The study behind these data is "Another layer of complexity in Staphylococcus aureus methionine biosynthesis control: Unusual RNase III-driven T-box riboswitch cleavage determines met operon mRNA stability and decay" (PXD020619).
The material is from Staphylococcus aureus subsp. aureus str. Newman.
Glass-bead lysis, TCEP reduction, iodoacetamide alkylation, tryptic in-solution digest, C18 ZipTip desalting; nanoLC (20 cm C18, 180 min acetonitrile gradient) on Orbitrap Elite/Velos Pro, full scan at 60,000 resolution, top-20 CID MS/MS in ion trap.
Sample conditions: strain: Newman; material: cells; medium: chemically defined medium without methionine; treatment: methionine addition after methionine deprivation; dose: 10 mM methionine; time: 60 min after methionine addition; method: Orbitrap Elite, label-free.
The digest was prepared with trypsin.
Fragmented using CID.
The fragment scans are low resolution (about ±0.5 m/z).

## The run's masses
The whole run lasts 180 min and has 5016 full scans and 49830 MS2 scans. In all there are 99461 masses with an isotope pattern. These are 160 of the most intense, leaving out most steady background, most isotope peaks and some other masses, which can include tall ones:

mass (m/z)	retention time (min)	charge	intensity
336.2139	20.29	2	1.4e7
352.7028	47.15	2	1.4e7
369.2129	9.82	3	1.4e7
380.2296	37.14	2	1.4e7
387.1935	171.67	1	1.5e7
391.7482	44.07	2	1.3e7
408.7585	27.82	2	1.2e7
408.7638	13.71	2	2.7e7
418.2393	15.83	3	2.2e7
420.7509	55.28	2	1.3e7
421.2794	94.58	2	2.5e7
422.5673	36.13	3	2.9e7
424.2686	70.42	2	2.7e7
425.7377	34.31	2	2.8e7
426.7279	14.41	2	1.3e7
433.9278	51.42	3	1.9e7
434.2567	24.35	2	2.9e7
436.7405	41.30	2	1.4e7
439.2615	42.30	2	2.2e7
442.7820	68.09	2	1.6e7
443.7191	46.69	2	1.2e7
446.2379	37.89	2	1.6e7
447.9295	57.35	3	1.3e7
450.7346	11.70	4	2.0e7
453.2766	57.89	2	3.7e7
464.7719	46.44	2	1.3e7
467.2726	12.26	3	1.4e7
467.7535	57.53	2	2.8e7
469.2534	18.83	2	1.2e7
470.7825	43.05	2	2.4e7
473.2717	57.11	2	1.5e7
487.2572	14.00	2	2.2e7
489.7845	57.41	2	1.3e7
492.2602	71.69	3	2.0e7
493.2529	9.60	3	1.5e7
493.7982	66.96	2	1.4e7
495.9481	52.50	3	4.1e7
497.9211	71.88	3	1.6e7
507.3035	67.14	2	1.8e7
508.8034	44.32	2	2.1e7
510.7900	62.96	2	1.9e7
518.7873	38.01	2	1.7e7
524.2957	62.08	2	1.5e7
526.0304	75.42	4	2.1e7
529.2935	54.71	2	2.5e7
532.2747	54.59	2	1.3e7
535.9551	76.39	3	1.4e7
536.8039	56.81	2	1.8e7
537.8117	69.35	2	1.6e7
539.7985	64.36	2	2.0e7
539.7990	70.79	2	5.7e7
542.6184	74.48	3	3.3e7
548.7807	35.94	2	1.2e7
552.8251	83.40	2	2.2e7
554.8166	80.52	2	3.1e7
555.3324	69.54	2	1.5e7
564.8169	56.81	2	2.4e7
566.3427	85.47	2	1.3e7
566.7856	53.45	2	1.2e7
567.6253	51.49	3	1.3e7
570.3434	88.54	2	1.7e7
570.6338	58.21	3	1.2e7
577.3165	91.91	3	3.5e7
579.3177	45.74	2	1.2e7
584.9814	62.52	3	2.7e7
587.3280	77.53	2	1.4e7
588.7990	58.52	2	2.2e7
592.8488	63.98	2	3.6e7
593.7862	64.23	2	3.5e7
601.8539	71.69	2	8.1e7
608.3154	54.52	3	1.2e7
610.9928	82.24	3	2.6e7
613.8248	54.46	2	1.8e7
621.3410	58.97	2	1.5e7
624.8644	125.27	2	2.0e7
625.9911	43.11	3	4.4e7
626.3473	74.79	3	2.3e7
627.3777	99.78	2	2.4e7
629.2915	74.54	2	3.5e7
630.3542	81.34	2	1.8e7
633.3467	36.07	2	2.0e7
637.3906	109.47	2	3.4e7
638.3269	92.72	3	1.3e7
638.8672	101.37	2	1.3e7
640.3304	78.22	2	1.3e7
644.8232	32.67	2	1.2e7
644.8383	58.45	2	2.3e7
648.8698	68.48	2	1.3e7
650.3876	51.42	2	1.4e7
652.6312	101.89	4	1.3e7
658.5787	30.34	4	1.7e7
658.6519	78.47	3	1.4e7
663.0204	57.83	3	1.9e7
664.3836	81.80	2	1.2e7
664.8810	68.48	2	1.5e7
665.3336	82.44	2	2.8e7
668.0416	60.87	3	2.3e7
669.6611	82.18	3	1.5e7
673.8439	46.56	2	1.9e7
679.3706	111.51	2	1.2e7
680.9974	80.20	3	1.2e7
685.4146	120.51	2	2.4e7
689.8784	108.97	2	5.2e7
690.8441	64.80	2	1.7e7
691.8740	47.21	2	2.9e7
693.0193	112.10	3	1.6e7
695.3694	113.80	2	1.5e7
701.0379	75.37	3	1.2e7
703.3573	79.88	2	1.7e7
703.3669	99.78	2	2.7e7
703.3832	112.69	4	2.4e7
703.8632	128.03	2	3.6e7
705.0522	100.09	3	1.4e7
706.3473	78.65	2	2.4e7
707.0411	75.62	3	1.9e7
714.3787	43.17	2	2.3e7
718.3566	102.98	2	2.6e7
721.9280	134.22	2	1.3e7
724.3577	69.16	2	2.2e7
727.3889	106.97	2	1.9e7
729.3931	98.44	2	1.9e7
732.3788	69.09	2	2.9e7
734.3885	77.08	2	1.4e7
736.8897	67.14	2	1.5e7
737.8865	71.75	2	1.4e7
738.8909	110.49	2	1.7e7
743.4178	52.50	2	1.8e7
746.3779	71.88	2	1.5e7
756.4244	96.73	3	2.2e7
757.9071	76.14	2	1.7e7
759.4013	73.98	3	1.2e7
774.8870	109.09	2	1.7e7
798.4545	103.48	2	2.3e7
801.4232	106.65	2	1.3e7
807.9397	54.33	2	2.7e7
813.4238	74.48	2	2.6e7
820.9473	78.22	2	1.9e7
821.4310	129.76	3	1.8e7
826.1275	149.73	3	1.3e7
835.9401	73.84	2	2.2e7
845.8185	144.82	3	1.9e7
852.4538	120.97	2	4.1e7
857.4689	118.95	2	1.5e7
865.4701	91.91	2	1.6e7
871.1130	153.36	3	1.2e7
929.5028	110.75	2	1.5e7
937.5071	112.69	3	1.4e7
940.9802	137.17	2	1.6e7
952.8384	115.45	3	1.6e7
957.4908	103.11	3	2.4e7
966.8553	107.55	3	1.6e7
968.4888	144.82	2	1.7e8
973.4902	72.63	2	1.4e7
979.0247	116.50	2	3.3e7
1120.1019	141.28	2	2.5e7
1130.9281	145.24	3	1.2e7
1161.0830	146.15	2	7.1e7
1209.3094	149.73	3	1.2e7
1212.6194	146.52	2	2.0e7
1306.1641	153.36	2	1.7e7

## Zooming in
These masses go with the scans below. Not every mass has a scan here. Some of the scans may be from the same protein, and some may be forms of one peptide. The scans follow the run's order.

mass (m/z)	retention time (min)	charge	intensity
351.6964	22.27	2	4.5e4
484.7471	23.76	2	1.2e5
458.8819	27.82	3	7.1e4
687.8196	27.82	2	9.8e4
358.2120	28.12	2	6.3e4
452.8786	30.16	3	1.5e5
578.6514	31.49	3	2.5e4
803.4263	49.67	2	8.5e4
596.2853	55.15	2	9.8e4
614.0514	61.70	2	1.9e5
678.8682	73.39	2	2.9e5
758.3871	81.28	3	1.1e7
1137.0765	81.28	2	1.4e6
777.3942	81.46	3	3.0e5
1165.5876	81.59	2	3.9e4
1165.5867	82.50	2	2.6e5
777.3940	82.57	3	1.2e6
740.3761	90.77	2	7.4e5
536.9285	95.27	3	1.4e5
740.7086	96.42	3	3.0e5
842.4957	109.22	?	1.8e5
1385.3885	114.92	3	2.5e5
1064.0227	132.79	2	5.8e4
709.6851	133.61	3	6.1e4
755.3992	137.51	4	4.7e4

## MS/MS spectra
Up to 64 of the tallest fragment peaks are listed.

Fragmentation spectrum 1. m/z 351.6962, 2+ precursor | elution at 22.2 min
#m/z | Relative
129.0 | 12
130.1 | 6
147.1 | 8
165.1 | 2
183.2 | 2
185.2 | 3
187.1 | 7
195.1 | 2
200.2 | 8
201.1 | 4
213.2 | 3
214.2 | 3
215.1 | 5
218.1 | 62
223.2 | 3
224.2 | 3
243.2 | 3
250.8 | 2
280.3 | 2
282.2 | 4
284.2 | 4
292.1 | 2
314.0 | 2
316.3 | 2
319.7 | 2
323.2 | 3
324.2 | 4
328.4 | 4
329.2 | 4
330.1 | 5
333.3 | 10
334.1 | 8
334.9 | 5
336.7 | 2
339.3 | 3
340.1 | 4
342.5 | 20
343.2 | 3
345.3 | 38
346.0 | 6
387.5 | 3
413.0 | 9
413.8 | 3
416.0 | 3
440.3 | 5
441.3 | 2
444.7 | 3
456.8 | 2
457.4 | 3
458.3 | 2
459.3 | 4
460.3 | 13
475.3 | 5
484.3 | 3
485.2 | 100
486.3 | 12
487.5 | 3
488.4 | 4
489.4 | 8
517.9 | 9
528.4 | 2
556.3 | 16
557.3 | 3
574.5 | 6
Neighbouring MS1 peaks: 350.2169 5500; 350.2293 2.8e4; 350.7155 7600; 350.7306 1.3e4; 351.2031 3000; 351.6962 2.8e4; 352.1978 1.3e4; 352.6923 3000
Fragment matches: nothing assigned
Proposed sequence: unknown

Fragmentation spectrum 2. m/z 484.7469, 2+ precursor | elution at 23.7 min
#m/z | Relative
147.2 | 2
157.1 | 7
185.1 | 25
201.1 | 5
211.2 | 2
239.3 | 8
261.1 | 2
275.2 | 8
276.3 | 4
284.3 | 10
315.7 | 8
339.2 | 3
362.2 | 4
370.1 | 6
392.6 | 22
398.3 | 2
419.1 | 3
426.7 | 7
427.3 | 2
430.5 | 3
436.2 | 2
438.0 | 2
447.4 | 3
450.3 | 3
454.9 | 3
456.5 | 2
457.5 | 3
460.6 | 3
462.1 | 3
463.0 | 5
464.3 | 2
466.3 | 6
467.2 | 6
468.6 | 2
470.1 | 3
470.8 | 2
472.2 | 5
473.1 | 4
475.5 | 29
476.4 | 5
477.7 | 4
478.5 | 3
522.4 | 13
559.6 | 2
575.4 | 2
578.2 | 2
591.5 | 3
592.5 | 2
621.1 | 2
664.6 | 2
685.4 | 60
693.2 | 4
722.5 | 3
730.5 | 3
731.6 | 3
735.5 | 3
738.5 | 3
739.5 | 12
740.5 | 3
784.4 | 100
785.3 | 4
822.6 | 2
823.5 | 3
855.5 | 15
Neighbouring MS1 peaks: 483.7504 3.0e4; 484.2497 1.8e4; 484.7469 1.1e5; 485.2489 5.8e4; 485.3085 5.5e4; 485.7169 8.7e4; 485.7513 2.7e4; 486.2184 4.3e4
Fragment matches:
| m/z | ion |
|---|---|
| 147.2 | y1 +K |
| 362.2 | y4 +GAS |
| 522.4 | y5 +C(cam) |
| 685.4 | y6 +Y |
| 784.4 | y7 +V |
| 392.6 | y7^2 |
| 855.5 | y8 +A |
| 185.1 | b2 +IA |
| 284.3 | b3 +V |
| 447.4 | b4 +Y |
| 735.5 | b7 +C(cam)GA |
| 157.1 | a2 |
| 475.5 | parent-18^2 |
| 785.3 | y7 M+1 |
Proposed sequence: IAVYC(cam)GASK
P(correct): 99%

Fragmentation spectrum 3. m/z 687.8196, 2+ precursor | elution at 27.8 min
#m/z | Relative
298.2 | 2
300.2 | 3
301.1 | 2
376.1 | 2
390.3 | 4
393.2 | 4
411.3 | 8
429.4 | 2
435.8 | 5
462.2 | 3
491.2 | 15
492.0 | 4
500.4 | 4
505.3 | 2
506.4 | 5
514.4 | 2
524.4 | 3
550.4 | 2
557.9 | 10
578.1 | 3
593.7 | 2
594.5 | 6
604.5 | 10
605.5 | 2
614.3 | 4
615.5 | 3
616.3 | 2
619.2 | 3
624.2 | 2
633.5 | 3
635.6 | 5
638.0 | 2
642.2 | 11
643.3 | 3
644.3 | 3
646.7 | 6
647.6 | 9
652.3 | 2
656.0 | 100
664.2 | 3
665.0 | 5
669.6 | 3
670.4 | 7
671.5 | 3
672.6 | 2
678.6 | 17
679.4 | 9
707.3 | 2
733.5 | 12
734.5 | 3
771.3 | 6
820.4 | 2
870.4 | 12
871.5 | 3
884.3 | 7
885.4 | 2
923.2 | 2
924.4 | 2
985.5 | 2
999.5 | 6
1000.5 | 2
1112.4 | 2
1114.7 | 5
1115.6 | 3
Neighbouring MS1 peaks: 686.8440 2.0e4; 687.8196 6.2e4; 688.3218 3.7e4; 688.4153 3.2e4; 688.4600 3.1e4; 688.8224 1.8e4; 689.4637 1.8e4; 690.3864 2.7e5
Fragment matches:
| m/z | ion |
|---|---|
| 390.3 | y3 +SQR |
| 491.2 | y4 +T |
| 604.5 | y5 +I |
| 733.5 | y6 +E |
| 870.4 | y7 +H |
| 999.5 | y8 +E |
| 1114.7 | y9 +D |
| 557.9 | y9^2 |
| 376.1 | b3 +M(ox)LD |
| 505.3 | b4 +E |
| 642.2 | b5 +H |
| 771.3 | b6 +E |
| 884.3 | b7 +I |
| 985.5 | b8 +T |
| 678.6 | parent-18^2 |
| 492.0 | y4 M+1 |
| 605.5 | y5 M+1 |
| 643.3 | b5 M+1 |
| 734.5 | y6 M+1 |
| 871.5 | y7 M+1 |
| 885.4 | b7 M+1 |
| 1000.5 | y8 M+1 |
| 1115.6 | y9 M+1 |
Proposed sequence: M(ox)LDEHEITSQR
P(correct): 99%

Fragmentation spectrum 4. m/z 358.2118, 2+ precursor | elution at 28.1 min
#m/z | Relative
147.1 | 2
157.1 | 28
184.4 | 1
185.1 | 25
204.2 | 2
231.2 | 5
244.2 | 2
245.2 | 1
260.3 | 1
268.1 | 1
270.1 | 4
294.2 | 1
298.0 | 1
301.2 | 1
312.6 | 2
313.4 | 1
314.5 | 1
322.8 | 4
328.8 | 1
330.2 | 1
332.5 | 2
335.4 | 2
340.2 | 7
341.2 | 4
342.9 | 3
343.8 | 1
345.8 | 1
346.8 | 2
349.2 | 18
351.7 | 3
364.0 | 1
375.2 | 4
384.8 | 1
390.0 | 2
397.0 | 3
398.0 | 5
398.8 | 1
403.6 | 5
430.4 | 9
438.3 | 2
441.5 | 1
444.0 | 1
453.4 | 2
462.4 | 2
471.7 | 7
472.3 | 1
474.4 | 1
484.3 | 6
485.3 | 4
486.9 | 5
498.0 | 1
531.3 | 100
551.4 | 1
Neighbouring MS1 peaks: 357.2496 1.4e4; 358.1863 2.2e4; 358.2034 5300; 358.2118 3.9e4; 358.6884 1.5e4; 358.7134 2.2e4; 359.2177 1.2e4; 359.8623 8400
Fragment matches:
| m/z | ion |
|---|---|
| 147.1 | y1 +K |
| 244.2 | y2 +P |
| 375.2 | y3 +M |
| 531.3 | y5 +GV |
| 322.8 | y6^2 +I |
| 185.1 | b2 +AI |
| 341.2 | b4 +GV |
| 157.1 | a2 |
| 349.2 | parent-18^2 |
Proposed sequence: AIGVMPK
P(correct): 99%

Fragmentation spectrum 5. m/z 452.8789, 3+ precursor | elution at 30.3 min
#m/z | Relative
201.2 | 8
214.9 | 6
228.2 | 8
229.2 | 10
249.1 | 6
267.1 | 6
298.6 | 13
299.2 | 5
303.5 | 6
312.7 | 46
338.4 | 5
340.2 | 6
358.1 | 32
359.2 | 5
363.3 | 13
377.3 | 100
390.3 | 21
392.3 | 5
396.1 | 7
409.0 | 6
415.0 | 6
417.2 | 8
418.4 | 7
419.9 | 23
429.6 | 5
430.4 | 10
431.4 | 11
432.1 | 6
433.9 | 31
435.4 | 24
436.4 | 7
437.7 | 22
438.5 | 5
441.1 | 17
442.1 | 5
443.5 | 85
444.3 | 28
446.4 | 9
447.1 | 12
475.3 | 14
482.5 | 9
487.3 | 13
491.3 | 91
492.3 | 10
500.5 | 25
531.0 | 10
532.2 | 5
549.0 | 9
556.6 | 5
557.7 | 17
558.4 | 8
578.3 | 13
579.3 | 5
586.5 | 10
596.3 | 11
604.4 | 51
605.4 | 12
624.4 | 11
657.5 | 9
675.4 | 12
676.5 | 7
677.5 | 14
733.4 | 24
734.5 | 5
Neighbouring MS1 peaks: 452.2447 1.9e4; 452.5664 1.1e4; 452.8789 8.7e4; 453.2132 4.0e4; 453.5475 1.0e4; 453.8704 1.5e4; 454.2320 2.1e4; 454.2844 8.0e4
Relative to scan 3, this peptide measures about 18.01 Da lighter. Shared peaks include that scan's y3, y4, y5 and y6. Moved by the same mass, divided by the ion's charge: scan 3's b3 to 358.1, b4 to 487.3, b5 to 624.4, y9^2 to 549.0.
Fragment matches:
| m/z | ion |
|---|---|
| 390.3 | y3 +SQR |
| 491.3 | y4 +T |
| 604.4 | y5 +I |
| 733.4 | y6 +E |
| 500.5 | y8^2 +EH |
| 549.0 | y9^2 +D(-h2o) |
| 358.1 | b3 +M(ox)LD(-h2o) |
| 487.3 | b4 +E |
| 624.4 | b5 +H |
| 312.7 | b5^2 |
| 377.3 | b6^2 +E |
| 433.9 | b7^2 +I |
| 340.2 | b3-18 |
| 475.3 | b8-18^2 |
| 447.1 | parent-18^3 |
| 359.2 | b3 M+1 |
| 492.3 | y4 M+1 |
| 734.5 | y6 M+1 |
Proposed sequence: M(ox)LD(-h2o)EHEITSQR
P(correct): 80%
Alternative assignments: anything else, probability 20%

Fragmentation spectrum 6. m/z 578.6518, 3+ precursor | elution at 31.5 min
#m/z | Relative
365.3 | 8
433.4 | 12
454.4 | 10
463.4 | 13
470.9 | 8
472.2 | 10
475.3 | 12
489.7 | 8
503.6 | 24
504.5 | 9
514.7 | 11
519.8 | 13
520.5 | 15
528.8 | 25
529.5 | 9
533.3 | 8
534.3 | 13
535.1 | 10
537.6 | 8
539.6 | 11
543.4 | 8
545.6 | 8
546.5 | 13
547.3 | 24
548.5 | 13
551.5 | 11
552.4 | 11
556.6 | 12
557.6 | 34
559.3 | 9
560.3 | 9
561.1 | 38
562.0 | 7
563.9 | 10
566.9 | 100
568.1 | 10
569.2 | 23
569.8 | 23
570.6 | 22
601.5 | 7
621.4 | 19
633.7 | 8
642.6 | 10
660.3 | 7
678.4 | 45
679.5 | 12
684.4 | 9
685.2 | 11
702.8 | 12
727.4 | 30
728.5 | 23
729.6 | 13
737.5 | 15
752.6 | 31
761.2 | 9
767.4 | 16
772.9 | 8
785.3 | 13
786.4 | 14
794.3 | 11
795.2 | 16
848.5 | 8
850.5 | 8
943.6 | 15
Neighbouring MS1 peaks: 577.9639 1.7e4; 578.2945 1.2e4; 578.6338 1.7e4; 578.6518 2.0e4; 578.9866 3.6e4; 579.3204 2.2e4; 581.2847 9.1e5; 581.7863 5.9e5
Fragment matches:
| m/z | ion |
|---|---|
| 433.4 | y4 |
| 534.3 | y5 +T |
| 621.4 | y6 +S |
| 678.4 | y7 +G |
| 848.5 | y9 +GI |
| 475.3 | y10^2 +T |
| 601.5 | b6 |
| 943.6 | b10 |
| 528.8 | b11^2 +I |
| 557.6 | b12^2 +G |
| 737.5 | b16^2 |
| 660.3 | y7-18 |
| 767.4 | b8-18 |
| 679.5 | y7 M+1 |
Proposed sequence: KTGNVTLATGIGSTTANK
P(correct): 99%

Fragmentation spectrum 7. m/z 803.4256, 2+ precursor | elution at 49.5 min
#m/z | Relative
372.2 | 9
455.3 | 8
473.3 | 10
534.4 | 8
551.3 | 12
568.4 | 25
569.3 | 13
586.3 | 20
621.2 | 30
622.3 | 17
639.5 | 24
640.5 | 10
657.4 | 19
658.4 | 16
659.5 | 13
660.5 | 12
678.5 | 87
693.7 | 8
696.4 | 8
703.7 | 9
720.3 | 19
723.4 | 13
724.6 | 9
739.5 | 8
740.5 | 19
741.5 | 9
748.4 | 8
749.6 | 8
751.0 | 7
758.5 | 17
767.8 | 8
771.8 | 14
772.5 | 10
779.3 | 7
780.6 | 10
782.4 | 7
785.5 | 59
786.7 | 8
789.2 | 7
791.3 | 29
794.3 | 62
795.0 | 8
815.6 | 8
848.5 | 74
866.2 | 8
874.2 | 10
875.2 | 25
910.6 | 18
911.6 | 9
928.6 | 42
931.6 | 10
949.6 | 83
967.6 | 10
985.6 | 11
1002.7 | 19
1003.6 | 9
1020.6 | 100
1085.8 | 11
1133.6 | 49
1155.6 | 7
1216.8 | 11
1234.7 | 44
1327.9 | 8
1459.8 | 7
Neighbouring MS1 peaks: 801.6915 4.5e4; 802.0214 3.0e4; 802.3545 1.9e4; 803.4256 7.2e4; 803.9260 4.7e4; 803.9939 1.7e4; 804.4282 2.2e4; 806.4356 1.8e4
Compared with scan 6, the neutral mass is about 128.10 Da lighter. The peaks in common include that scan's y5, y6, y7 and y9. Shifted by that mass: that scan's b6 to 473.3 (b5 here), b10 to 815.6 (b9 here).
Fragment matches:
| m/z | ion |
|---|---|
| 534.4 | y5 |
| 621.2 | y6 +S |
| 678.5 | y7 +G |
| 791.3 | y8 +I |
| 848.5 | y9 +G |
| 949.6 | y10 +T |
| 1020.6 | y11 +A |
| 1133.6 | y12 +L |
| 1234.7 | y13 +T |
| 372.2 | b4 |
| 473.3 | b5 +T |
| 586.3 | b6 +L |
| 657.4 | b7 +A |
| 758.5 | b8 +T |
| 815.6 | b9 +G |
| 928.6 | b10 +I |
| 985.6 | b11 +G |
| 1459.8 | b16 |
| 455.3 | b5-18 |
| 568.4 | b6-18 |
| 639.5 | b7-18 |
| 740.5 | b8-18 |
| 910.6 | b10-18 |
| 967.6 | b11-18 |
| 1155.6 | b13-18 |
| 1327.9 | b15-18 |
| 794.3 | parent-18^2 |
| 640.5 | b7-18 M+1 |
| 741.5 | b8-18 M+1 |
| 911.6 | b10-18 M+1 |
Proposed sequence: TGNVTLATGIGSTTANK
P(correct): 99%

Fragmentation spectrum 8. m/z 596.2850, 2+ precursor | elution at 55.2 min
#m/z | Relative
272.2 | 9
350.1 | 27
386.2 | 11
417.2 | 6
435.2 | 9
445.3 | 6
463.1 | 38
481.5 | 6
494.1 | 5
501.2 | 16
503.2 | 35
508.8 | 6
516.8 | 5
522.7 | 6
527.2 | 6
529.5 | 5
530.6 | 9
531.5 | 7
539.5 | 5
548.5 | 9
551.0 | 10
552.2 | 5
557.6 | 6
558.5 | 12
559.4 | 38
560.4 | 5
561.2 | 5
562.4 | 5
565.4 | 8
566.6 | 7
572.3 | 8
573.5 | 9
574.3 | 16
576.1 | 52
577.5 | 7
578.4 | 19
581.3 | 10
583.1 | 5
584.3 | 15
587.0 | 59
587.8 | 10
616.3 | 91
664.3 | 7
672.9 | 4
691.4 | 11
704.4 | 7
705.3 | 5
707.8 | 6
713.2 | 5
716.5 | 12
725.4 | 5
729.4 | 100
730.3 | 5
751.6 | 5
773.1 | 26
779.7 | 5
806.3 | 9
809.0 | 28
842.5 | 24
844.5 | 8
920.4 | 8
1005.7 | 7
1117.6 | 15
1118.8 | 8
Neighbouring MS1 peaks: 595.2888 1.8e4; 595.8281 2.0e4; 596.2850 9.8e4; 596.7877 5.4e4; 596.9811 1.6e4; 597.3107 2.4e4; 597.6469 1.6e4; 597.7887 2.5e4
Fragment matches:
| m/z | ion |
|---|---|
| 272.2 | y2 +PR |
| 386.2 | y3 +N |
| 501.2 | y4 +D |
| 616.3 | y5 +D |
| 729.4 | y6 +I |
| 842.5 | y7 +L |
| 503.2 | y8^2 +Y |
| 350.1 | b3 +ADY |
| 463.1 | b4 +L |
| 576.1 | b5 +I |
| 691.4 | b6 +D |
| 806.3 | b7 +D |
| 920.4 | b8 +N |
| 445.3 | b4-18 |
| 435.2 | a4 |
| 587.0 | parent-18^2 |
| 730.3 | y6 M+1 |
Proposed sequence: ADYLIDDNPR
P(correct): 99%

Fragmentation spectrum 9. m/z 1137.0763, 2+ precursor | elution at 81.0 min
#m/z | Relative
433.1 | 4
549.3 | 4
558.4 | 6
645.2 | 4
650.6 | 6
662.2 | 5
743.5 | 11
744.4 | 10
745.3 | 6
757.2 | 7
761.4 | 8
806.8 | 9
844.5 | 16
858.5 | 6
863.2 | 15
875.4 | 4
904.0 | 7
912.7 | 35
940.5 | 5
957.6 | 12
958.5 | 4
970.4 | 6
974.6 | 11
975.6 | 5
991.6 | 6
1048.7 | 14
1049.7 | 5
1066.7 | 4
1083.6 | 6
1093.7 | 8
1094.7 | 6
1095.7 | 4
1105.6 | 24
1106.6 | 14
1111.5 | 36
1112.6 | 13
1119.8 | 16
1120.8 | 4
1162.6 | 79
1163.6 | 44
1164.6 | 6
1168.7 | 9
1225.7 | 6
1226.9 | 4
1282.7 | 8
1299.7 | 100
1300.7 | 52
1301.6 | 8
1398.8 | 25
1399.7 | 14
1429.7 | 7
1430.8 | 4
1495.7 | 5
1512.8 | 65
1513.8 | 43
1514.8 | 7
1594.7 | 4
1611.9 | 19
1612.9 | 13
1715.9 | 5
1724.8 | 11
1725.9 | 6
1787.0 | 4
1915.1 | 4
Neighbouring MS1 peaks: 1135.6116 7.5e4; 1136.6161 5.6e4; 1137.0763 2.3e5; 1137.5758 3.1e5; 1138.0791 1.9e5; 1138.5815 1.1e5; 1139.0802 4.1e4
Fragment matches:
| m/z | ion |
|---|---|
| 558.4 | y5 |
| 743.5 | y7 +GQ |
| 844.5 | y8 +T |
| 991.6 | y9 +F |
| 1048.7 | y10 +G |
| 1105.6 | y11 +G |
| 1162.6 | y12 +G |
| 1299.7 | y13 +H |
| 1398.8 | y14 +V |
| 1512.8 | y15 +N |
| 1611.9 | y16 +V |
| 806.8 | y16^2 |
| 1724.8 | y17 +L |
| 863.2 | y17^2 |
| 912.7 | y18^2 +V |
| 549.3 | b5 |
| 761.4 | b7 +LV |
| 875.4 | b8 +N |
| 974.6 | b9 +V |
| 1111.5 | b10 +H |
| 1168.7 | b11 +G |
| 1225.7 | b12 +G |
| 1429.7 | b14 +GF |
| 1715.9 | b17 +TGQ |
| 1787.0 | b18 +A |
| 1915.1 | b19 +Q |
| 1495.7 | y15-17 |
| 433.1 | b4-17 |
| 645.2 | b6-17 |
| 858.5 | b8-17 |
| 957.6 | b9-17 |
| 1083.6 | a10 |
| 958.5 | b9-17 M+1 |
| 975.6 | b9 M+1 |
| 1049.7 | y10 M+1 |
| 1106.6 | y11 M+1 |
| 1112.6 | b10 M+1 |
| 1163.6 | y12 M+1 |
| 1300.7 | y13 M+1 |
| 1399.7 | y14 M+1 |
| 1430.8 | b14 M+1 |
| 1513.8 | y15 M+1 |
| 1612.9 | y16 M+1 |
| 1725.9 | y17 M+1 |
Proposed sequence: GNYDVLVNVHGGGFTGQAQAIR
P(correct): 99%

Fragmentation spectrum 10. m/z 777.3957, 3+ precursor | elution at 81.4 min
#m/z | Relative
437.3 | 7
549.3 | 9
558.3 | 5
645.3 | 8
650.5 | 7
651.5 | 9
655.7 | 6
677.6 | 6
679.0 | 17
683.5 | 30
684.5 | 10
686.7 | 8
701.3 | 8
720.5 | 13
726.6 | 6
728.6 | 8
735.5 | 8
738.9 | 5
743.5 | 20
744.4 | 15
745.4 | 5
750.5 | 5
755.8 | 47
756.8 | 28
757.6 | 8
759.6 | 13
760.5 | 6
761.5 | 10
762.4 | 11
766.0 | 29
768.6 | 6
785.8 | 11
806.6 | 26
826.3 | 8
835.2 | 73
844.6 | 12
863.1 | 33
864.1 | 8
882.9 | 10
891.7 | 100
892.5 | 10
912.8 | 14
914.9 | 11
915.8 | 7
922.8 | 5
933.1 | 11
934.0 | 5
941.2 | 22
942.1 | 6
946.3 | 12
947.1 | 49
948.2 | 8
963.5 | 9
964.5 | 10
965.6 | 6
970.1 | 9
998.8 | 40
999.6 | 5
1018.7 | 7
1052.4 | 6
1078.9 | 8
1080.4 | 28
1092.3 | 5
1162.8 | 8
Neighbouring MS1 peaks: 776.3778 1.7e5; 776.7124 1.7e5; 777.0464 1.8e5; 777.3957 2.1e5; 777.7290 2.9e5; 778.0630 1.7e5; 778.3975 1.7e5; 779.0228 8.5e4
Compared with scan 9, the neutral mass is about 57.03 Da heavier. Shared peaks include scan 9's b5, b7, y5, y7 and y8. Shifted by that mass, divided by the ion's charge: scan 9's y16^2 to 835.2, y17^2 to 891.7, y18^2 to 941.2.
Fragment matches:
| m/z | ion |
|---|---|
| 558.3 | y5 |
| 743.5 | y7 +GQ |
| 844.6 | y8 +T |
| 679.0 | y13^2 |
| 728.6 | y14^2 +V |
| 835.2 | y16^2 +VN |
| 891.7 | y17^2 +L |
| 941.2 | y18^2 +V |
| 998.8 | y19^2 +D |
| 1080.4 | y20^2 +Y |
| 549.3 | b5 |
| 761.5 | b7 +LV |
| 645.3 | b6-17 |
Proposed sequence: GNYDVLVNVH(cam)GGGFTGQAQAIR
P(correct): 65%
Alternative assignments: anything else, probability 35%

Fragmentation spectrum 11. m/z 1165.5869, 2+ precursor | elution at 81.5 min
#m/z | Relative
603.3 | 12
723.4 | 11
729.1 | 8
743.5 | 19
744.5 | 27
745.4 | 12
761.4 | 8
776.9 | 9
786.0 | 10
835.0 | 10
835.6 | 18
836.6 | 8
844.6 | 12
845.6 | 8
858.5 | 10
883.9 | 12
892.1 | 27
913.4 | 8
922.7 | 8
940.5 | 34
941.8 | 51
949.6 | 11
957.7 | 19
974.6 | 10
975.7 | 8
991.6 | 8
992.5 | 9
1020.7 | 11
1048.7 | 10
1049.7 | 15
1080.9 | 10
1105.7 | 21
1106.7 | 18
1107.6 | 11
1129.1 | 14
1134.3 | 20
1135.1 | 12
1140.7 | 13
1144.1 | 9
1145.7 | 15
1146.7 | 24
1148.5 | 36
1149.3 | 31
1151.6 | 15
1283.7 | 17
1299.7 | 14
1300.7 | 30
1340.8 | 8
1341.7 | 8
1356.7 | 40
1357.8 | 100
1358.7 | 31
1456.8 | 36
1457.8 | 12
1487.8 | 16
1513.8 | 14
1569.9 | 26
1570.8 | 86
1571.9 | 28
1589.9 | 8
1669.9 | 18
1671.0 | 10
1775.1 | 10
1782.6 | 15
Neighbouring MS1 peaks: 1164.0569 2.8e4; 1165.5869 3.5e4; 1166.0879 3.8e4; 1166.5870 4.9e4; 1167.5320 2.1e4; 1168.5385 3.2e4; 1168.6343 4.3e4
Fragment matches:
| m/z | ion |
|---|---|
| 743.5 | y7 |
| 844.6 | y8 +T |
| 991.6 | y9 +F |
| 1048.7 | y10 +G |
| 1105.7 | y11 +G |
| 1356.7 | y13 +H(cam)G |
| 1569.9 | y15 +NV |
| 835.0 | y16^2 +V |
| 761.4 | b7 |
| 974.6 | b9 +NV |
| 922.7 | b18^2 |
| 1145.7 | y12-17 |
| 744.5 | b7-17 |
| 858.5 | b8-17 |
| 957.7 | b9-17 |
| 1151.6 | b10-17 |
| 1570.8 | b15-17 |
| 1140.7 | a10 |
| 745.4 | b7-17 M+1 |
| 845.6 | y8 M+1 |
| 1106.7 | y11 M+1 |
| 1571.9 | b15-17 M+1 |
Proposed sequence: GNYDVLVNVH(cam)GGGFTGQAQAIR
P(correct): 40%
Alternative assignments: anything else, probability 60%

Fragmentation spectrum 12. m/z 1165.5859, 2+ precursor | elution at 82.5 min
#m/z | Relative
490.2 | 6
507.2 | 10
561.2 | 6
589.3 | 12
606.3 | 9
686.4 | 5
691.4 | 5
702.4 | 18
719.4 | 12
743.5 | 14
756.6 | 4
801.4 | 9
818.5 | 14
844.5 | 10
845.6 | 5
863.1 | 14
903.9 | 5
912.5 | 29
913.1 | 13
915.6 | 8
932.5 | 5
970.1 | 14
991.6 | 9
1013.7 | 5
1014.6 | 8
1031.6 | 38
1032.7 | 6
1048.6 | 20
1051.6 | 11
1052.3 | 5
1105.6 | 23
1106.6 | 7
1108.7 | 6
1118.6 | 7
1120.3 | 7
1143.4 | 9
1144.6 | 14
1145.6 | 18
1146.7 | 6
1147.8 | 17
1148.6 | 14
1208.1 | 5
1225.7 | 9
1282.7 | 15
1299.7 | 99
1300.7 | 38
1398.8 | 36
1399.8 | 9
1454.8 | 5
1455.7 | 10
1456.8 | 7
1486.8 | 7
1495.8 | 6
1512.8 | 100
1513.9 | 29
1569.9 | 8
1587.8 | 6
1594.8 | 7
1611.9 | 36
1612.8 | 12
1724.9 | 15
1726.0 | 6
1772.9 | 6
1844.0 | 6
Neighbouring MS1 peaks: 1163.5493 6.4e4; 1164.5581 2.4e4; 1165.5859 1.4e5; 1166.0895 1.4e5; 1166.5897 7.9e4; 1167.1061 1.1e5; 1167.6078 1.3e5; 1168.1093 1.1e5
Fragment matches:
| m/z | ion |
|---|---|
| 686.4 | y6 |
| 743.5 | y7 +G |
| 844.5 | y8 +T |
| 991.6 | y9 +F |
| 1048.6 | y10 +G |
| 1105.6 | y11 +G |
| 1299.7 | y13 +HG |
| 1398.8 | y14 +V |
| 1512.8 | y15 +N |
| 1611.9 | y16 +V |
| 1724.9 | y17 +L |
| 863.1 | y17^2 |
| 912.5 | y18^2 +V |
| 970.1 | y19^2 +D |
| 1051.6 | y20^2 +Y |
| 1108.7 | y21^2 +N |
| 507.2 | b4 |
| 606.3 | b5 +V |
| 719.4 | b6 +L |
| 818.5 | b7 +V |
| 932.5 | b8 +N |
| 1031.6 | b9 +V |
| 1225.7 | b11 +HG |
| 1282.7 | b12 +G |
| 1486.8 | b14 +GF |
| 1587.8 | b15 +T |
| 1772.9 | b17 +GQ |
| 1844.0 | b18 +A |
| 1144.6 | y12-18 |
| 1145.6 | y12-17 |
| 1495.8 | y15-17 |
| 1594.8 | y16-17 |
| 490.2 | b4-17 |
| 589.3 | b5-17 |
| 702.4 | b6-17 |
| 801.4 | b7-17 |
| 915.6 | b8-17 |
| 1013.7 | b9-18 |
| 1014.6 | b9-17 |
| 691.4 | a6 |
| 845.6 | y8 M+1 |
| 1032.7 | b9 M+1 |
| 1106.6 | y11 M+1 |
| 1146.7 | y12-17 M+1 |
| 1300.7 | y13 M+1 |
| 1399.8 | y14 M+1 |
| 1513.9 | y15 M+1 |
| 1612.8 | y16 M+1 |
| 1726.0 | y17 M+1 |
Proposed sequence: (cam)-GNYDVLVNVHGGGFTGQAQAIR
P(correct): 50%
Alternative assignments: anything else, probability 50%

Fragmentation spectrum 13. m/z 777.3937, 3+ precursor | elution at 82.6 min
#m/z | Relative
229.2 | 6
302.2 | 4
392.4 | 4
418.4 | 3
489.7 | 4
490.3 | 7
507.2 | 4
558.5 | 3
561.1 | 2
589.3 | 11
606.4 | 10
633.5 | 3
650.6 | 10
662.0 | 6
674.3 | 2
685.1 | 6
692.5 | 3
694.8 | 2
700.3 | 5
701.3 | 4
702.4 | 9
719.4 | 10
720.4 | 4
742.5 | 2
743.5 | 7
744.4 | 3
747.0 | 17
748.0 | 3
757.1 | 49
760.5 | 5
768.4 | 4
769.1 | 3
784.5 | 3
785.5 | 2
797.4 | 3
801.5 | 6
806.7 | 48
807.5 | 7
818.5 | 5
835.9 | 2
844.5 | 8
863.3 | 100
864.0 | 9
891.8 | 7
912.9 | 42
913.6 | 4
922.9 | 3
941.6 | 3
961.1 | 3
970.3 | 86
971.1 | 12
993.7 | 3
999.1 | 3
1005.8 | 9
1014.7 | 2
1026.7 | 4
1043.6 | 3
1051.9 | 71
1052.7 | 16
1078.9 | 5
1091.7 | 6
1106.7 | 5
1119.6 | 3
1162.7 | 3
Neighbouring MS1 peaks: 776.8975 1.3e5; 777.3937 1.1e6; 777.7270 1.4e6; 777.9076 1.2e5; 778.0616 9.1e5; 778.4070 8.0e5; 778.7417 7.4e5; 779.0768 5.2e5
Fragment matches:
| m/z | ion |
|---|---|
| 558.5 | y5 |
| 743.5 | y7 +GQ |
| 844.5 | y8 +T |
| 1162.7 | y12 |
| 650.6 | y13^2 +H |
| 757.1 | y15^2 +NV |
| 806.7 | y16^2 +V |
| 863.3 | y17^2 +L |
| 912.9 | y18^2 +V |
| 970.3 | y19^2 +D |
| 1051.9 | y20^2 +Y |
| 229.2 | b2 +(cam)-GN |
| 392.4 | b3 +Y |
| 507.2 | b4 +D |
| 606.4 | b5 +V |
| 719.4 | b6 +L |
| 818.5 | b7 +V |
| 589.3 | b5-17 |
| 702.4 | b6-17 |
| 801.5 | b7-17 |
| 720.4 | b6 M+1 |
| 744.4 | y7 M+1 |
Proposed sequence: (cam)-GNYDVLVNVHGGGFTGQAQAIR
P(correct): 45%
Alternative assignments: anything else, probability 55%

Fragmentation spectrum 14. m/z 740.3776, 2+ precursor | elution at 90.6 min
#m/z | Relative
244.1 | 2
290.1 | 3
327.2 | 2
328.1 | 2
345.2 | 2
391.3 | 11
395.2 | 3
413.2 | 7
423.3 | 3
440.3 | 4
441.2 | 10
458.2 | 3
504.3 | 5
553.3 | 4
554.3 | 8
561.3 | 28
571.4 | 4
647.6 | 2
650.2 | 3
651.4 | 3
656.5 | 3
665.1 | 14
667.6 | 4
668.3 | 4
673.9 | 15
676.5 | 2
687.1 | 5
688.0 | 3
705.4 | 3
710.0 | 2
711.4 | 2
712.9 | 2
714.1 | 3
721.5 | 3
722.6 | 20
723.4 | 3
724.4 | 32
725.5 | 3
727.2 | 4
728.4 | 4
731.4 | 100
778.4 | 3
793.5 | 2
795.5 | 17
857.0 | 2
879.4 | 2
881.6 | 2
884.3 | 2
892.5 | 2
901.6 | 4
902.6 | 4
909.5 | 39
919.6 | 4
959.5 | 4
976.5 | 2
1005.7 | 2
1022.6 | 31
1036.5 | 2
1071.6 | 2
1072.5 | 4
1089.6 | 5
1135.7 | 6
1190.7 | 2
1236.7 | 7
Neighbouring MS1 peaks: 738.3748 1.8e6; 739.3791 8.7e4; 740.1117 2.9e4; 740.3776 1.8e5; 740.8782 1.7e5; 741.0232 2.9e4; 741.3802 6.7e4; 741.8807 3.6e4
Fragment matches:
| m/z | ion |
|---|---|
| 290.1 | y2 +RD |
| 391.3 | y3 +T |
| 504.3 | y4 +L |
| 561.3 | y5 +G |
| 724.4 | y6 +Y |
| 795.5 | y7 +A |
| 909.5 | y8 +N |
| 1022.6 | y9 +L |
| 1135.7 | y10 +I |
| 1236.7 | y11 +T |
| 676.5 | y12^2 +D |
| 244.1 | b2 +QD |
| 345.2 | b3 +T |
| 458.2 | b4 +I |
| 571.4 | b5 +L |
| 919.6 | b8 +NAY |
| 976.5 | b9 +G |
| 1089.6 | b10 +L |
| 1190.7 | b11 +T |
| 673.9 | b12^2 +R |
| 778.4 | y7-17 |
| 892.5 | y8-17 |
| 327.2 | b3-18 |
| 440.3 | b4-18 |
| 441.2 | b4-17 |
| 553.3 | b5-18 |
| 554.3 | b5-17 |
| 668.3 | b6-17 |
| 901.6 | b8-18 |
| 902.6 | b8-17 |
| 959.5 | b9-17 |
| 1071.6 | b10-18 |
| 1072.5 | b10-17 |
| 665.1 | b12-18^2 |
| 731.4 | parent-18^2 |
| 725.5 | y6 M+1 |
Proposed sequence: QDTILNAYGLTRD
P(correct): 99%

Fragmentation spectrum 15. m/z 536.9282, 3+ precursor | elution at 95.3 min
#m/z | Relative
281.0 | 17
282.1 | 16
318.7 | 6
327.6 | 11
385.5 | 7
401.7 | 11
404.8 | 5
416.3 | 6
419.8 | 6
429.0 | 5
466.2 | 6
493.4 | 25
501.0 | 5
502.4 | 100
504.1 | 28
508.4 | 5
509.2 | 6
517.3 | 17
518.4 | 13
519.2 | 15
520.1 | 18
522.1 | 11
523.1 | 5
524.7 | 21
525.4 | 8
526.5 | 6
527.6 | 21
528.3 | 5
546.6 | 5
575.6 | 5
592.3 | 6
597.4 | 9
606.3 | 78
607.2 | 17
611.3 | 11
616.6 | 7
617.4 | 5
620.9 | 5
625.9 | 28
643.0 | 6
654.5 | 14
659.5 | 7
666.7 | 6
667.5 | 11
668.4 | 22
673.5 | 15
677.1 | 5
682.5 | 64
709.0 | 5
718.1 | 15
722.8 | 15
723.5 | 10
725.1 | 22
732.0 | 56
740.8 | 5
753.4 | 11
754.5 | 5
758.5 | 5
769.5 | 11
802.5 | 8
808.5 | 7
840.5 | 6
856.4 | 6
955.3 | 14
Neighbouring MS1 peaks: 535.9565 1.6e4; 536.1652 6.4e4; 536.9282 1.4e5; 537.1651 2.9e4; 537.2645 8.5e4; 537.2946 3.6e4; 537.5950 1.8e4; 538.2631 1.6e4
Fragment matches: nothing assigned
Proposed sequence: no peptide assigned

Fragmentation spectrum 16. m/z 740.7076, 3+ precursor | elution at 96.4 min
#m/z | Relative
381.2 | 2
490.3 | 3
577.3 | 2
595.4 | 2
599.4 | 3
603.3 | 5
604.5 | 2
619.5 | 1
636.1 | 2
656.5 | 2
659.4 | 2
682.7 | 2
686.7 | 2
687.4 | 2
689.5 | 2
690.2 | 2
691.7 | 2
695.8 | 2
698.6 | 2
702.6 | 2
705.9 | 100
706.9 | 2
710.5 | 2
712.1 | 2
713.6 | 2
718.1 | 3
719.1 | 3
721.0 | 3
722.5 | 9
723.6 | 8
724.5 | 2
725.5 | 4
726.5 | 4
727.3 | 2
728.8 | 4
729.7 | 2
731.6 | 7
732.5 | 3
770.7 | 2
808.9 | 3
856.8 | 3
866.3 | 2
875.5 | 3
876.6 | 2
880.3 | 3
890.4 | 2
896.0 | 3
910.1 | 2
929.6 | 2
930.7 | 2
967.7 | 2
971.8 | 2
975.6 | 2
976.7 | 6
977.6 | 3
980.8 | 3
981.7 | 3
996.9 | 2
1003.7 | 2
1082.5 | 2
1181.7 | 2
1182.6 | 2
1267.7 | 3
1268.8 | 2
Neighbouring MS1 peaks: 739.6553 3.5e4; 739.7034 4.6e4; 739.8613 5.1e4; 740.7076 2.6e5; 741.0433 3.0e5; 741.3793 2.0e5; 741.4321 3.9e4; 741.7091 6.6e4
Fragment matches: nothing assigned
Proposed sequence: unidentified

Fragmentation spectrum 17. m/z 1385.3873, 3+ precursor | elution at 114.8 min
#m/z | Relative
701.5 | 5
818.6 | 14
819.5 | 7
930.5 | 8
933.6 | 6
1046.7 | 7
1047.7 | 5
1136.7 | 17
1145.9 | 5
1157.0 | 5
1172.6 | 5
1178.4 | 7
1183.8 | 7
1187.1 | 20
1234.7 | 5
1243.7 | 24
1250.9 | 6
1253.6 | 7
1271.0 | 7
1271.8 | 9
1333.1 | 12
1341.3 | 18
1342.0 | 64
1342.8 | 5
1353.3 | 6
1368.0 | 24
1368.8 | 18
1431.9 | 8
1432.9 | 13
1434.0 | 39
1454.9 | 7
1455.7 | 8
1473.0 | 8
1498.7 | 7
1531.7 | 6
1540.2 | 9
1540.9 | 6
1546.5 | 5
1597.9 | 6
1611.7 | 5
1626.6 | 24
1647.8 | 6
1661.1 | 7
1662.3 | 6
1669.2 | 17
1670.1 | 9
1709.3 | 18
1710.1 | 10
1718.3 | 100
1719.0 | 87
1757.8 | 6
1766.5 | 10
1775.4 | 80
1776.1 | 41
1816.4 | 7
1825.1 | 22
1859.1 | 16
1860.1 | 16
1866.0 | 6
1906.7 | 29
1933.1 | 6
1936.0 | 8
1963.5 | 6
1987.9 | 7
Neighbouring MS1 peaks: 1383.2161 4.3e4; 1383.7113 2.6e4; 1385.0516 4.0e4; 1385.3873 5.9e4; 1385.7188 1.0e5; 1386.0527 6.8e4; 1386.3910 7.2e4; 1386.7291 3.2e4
Fragment matches:
| m/z | ion |
|---|---|
| 1432.9 | y13 |
| 1136.7 | y21^2 |
| 1187.1 | y22^2 +T |
| 1243.7 | y23^2 +L |
| 1342.0 | y25^2 +PV |
| 1434.0 | y27^2 +IA |
| 1597.9 | y30^2 +DNV |
| 1626.6 | y31^2 +G |
| 1718.3 | y33^2 +PS |
| 1775.4 | y34^2 +N |
| 1825.1 | y35^2 +V |
| 1906.7 | y36^2 +Y |
| 1963.5 | y37^2 +I |
| 1473.0 | b14 |
| 1333.1 | y25-18^2 |
| 1661.1 | y32-18^2 |
| 1766.5 | y34-18^2 |
| 1454.9 | b14-18 |
| 1455.7 | b14-17 |
| 1271.8 | b12-17 or y36^3 |
Proposed sequence: QTIYVNPSGDNVIAPVLTGNLKPNTDSNALIDQQDTSIK
P(correct): 99%

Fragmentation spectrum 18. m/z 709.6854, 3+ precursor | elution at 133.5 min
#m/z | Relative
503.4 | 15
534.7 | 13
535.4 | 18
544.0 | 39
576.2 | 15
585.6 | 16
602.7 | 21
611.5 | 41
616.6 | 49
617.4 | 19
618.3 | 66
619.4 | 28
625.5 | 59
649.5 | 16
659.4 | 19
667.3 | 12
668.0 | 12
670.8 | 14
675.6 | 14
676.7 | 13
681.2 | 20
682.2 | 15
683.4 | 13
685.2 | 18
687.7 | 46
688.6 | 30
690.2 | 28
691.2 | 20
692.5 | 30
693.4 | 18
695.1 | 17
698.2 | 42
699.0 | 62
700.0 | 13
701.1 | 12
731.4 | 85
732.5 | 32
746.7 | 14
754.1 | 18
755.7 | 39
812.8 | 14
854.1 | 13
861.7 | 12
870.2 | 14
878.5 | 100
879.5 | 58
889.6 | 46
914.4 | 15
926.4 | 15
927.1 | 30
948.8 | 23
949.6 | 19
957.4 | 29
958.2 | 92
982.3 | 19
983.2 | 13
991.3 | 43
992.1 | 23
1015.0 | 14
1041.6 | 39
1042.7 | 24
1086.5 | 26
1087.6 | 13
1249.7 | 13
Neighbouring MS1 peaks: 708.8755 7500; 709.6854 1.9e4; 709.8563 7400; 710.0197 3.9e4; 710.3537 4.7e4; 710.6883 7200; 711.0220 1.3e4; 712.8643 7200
Fragment matches:
| m/z | ion |
|---|---|
| 503.4 | y4 |
| 618.3 | y5 +D |
| 731.4 | y6 +L |
| 878.5 | y7 +F |
| 1041.6 | y8 +Y |
| 585.6 | y9^2 +Q |
| 957.4 | y15^2 |
| 1015.0 | y16^2 +N |
| 1086.5 | b9 |
| 544.0 | b9^2 |
| 625.5 | b10^2 +Y |
| 699.0 | b11^2 +F |
| 755.7 | b12^2 +L |
| 812.8 | b13^2 +D |
| 870.2 | b14^2 +N |
| 926.4 | b15^2 +I |
| 991.3 | b16^2 +E |
| 619.4 | y5 M+1 |
| 732.5 | y6 M+1 |
| 879.5 | y7 M+1 |
| 1042.7 | y8 M+1 |
| 1087.6 | b9 M+1 |
Proposed sequence: VNSWKDVEQYFLDNIEK
P(correct): 99%

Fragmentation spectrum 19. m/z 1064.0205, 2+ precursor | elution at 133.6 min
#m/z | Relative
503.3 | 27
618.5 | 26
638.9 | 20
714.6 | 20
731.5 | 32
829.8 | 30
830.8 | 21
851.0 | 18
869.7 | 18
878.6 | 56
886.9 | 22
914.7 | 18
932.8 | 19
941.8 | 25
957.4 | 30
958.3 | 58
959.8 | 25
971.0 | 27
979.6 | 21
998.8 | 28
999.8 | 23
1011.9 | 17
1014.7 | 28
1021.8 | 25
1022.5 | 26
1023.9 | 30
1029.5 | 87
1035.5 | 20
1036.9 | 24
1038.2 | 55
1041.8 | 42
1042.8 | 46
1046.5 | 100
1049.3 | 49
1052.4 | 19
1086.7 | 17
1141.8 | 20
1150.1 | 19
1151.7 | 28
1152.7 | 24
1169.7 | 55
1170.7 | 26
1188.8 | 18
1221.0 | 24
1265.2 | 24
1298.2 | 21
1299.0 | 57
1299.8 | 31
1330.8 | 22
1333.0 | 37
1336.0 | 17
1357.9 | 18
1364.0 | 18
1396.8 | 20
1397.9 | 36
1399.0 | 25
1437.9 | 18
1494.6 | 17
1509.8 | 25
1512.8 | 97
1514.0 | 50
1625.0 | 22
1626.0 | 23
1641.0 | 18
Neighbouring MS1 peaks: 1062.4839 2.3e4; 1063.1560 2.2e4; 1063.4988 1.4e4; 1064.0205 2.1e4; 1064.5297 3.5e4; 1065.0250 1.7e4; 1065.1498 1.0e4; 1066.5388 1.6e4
The same neutral mass as scan 18, in a different charge state and at about the same time. The peaks in common include scan 18's b9, y4, y5, y6, y7, y8 and y16^2.
Fragment matches:
| m/z | ion |
|---|---|
| 503.3 | y4 |
| 618.5 | y5 +D |
| 731.5 | y6 +L |
| 878.6 | y7 +F |
| 1041.8 | y8 +Y |
| 1169.7 | y9 +Q |
| 1299.0 | y10 +E |
| 1397.9 | y11 +V |
| 1512.8 | y12 +D |
| 1641.0 | y13 +K |
| 1014.7 | y16^2 +NSW |
| 829.8 | b7 |
| 1086.7 | b9 +EQ |
| 1396.8 | b11 +YF |
| 1509.8 | b12 +L |
| 1625.0 | b13 +D |
| 714.6 | y6-17 |
| 1151.7 | y9-18 |
| 1152.7 | y9-18 M+1 |
| 1170.7 | y9 M+1 |
| 1299.8 | y10 M+1 |
| 1399.0 | y11 M+1 |
| 1514.0 | y12 M+1 |
| 1626.0 | b13 M+1 |
Proposed sequence: VNSWKDVEQYFLDNIEK
P(correct): 99%

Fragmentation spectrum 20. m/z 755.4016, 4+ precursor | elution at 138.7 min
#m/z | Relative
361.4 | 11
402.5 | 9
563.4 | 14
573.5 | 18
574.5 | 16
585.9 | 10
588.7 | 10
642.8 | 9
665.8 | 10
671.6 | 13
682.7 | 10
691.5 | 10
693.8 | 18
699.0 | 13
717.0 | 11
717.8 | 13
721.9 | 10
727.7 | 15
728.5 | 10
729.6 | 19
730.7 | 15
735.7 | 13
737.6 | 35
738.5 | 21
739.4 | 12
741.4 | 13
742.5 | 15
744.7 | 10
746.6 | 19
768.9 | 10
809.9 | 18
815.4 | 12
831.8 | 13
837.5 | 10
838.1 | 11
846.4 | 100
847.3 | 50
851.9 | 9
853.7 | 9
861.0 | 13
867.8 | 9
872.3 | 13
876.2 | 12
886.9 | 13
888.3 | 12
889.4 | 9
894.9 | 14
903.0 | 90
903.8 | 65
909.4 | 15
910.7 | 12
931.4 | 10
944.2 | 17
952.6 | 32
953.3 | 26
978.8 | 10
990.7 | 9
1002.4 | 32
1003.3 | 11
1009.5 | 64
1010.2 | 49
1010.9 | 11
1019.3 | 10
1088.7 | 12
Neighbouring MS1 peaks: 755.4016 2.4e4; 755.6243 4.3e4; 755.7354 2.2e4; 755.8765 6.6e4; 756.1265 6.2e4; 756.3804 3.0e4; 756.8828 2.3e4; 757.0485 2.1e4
Fragment matches: nothing assigned
Proposed sequence: no confident match

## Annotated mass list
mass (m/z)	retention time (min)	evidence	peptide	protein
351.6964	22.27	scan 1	unlabelled	-
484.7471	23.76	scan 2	IAVYC(cam)GASK	Cytokinin riboside 5'-monophosphate phosphoribohydrolase (A0A0H3KBF3)
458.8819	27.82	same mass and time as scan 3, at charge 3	M(ox)LDEHEITSQR	Cytokinin riboside 5'-monophosphate phosphoribohydrolase (A0A0H3KBF3)
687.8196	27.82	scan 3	M(ox)LDEHEITSQR	Cytokinin riboside 5'-monophosphate phosphoribohydrolase (A0A0H3KBF3)
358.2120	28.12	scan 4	AIGVMPK	Cytokinin riboside 5'-monophosphate phosphoribohydrolase (A0A0H3KBF3)
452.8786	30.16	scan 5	M(ox)LD(-h2o)EHEITSQR (uncertain)	Cytokinin riboside 5'-monophosphate phosphoribohydrolase (A0A0H3KBF3), if the peptide is right
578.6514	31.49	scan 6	KTGNVTLATGIGSTTANK	clfA
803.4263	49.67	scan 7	TGNVTLATGIGSTTANK	clfA
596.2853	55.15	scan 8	ADYLIDDNPR	SAV0725
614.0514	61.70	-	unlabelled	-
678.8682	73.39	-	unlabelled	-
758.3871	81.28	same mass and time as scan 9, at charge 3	GNYDVLVNVHGGGFTGQAQAIR	rpsI
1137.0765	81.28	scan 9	GNYDVLVNVHGGGFTGQAQAIR	rpsI
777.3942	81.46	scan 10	GNYDVLVNVH(cam)GGGFTGQAQAIR (uncertain)	rpsI, if the peptide is right
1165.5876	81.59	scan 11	GNYDVLVNVH(cam)GGGFTGQAQAIR (only a guess)	rpsI, if the peptide is right
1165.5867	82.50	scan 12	(cam)-GNYDVLVNVHGGGFTGQAQAIR (only a guess)	rpsI, if the peptide is right
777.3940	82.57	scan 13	(cam)-GNYDVLVNVHGGGFTGQAQAIR (only a guess)	rpsI, if the peptide is right
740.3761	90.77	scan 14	QDTILNAYGLTRD	ybeY
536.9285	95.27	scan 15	unlabelled	-
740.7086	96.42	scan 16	unlabelled	-
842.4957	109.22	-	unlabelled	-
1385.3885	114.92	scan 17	QTIYVNPSGDNVIAPVLTGNLKPNTDSNALIDQQDTSIK	clfA (or a close relative)
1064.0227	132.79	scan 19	VNSWKDVEQYFLDNIEK	SAV0725
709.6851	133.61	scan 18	VNSWKDVEQYFLDNIEK	SAV0725
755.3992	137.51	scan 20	unlabelled	-

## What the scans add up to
- Scans 2, 3 and 4: 3 peptides of Cytokinin riboside 5'-monophosphate phosphoribohydrolase (NWMN_0649, A0A0H3KBF3). These scans cover residues 4-12 and 60-77 of its 188 residues. Scan 5 may belong here too.
- Scans 6, 7 and 17: 3 peptides of Clumping factor A (clfA, Q53653). These scans cover residues 346-363 and 396-434 of its 933 residues. 1 of the peptides could also come from a close relative.
- Scans 8, 18 and 19: 2 peptides of Putative 5'(3')-deoxyribonucleotidase (SAV0725, P66840). These scans cover residues 129-138 and 164-180 of its 180 residues.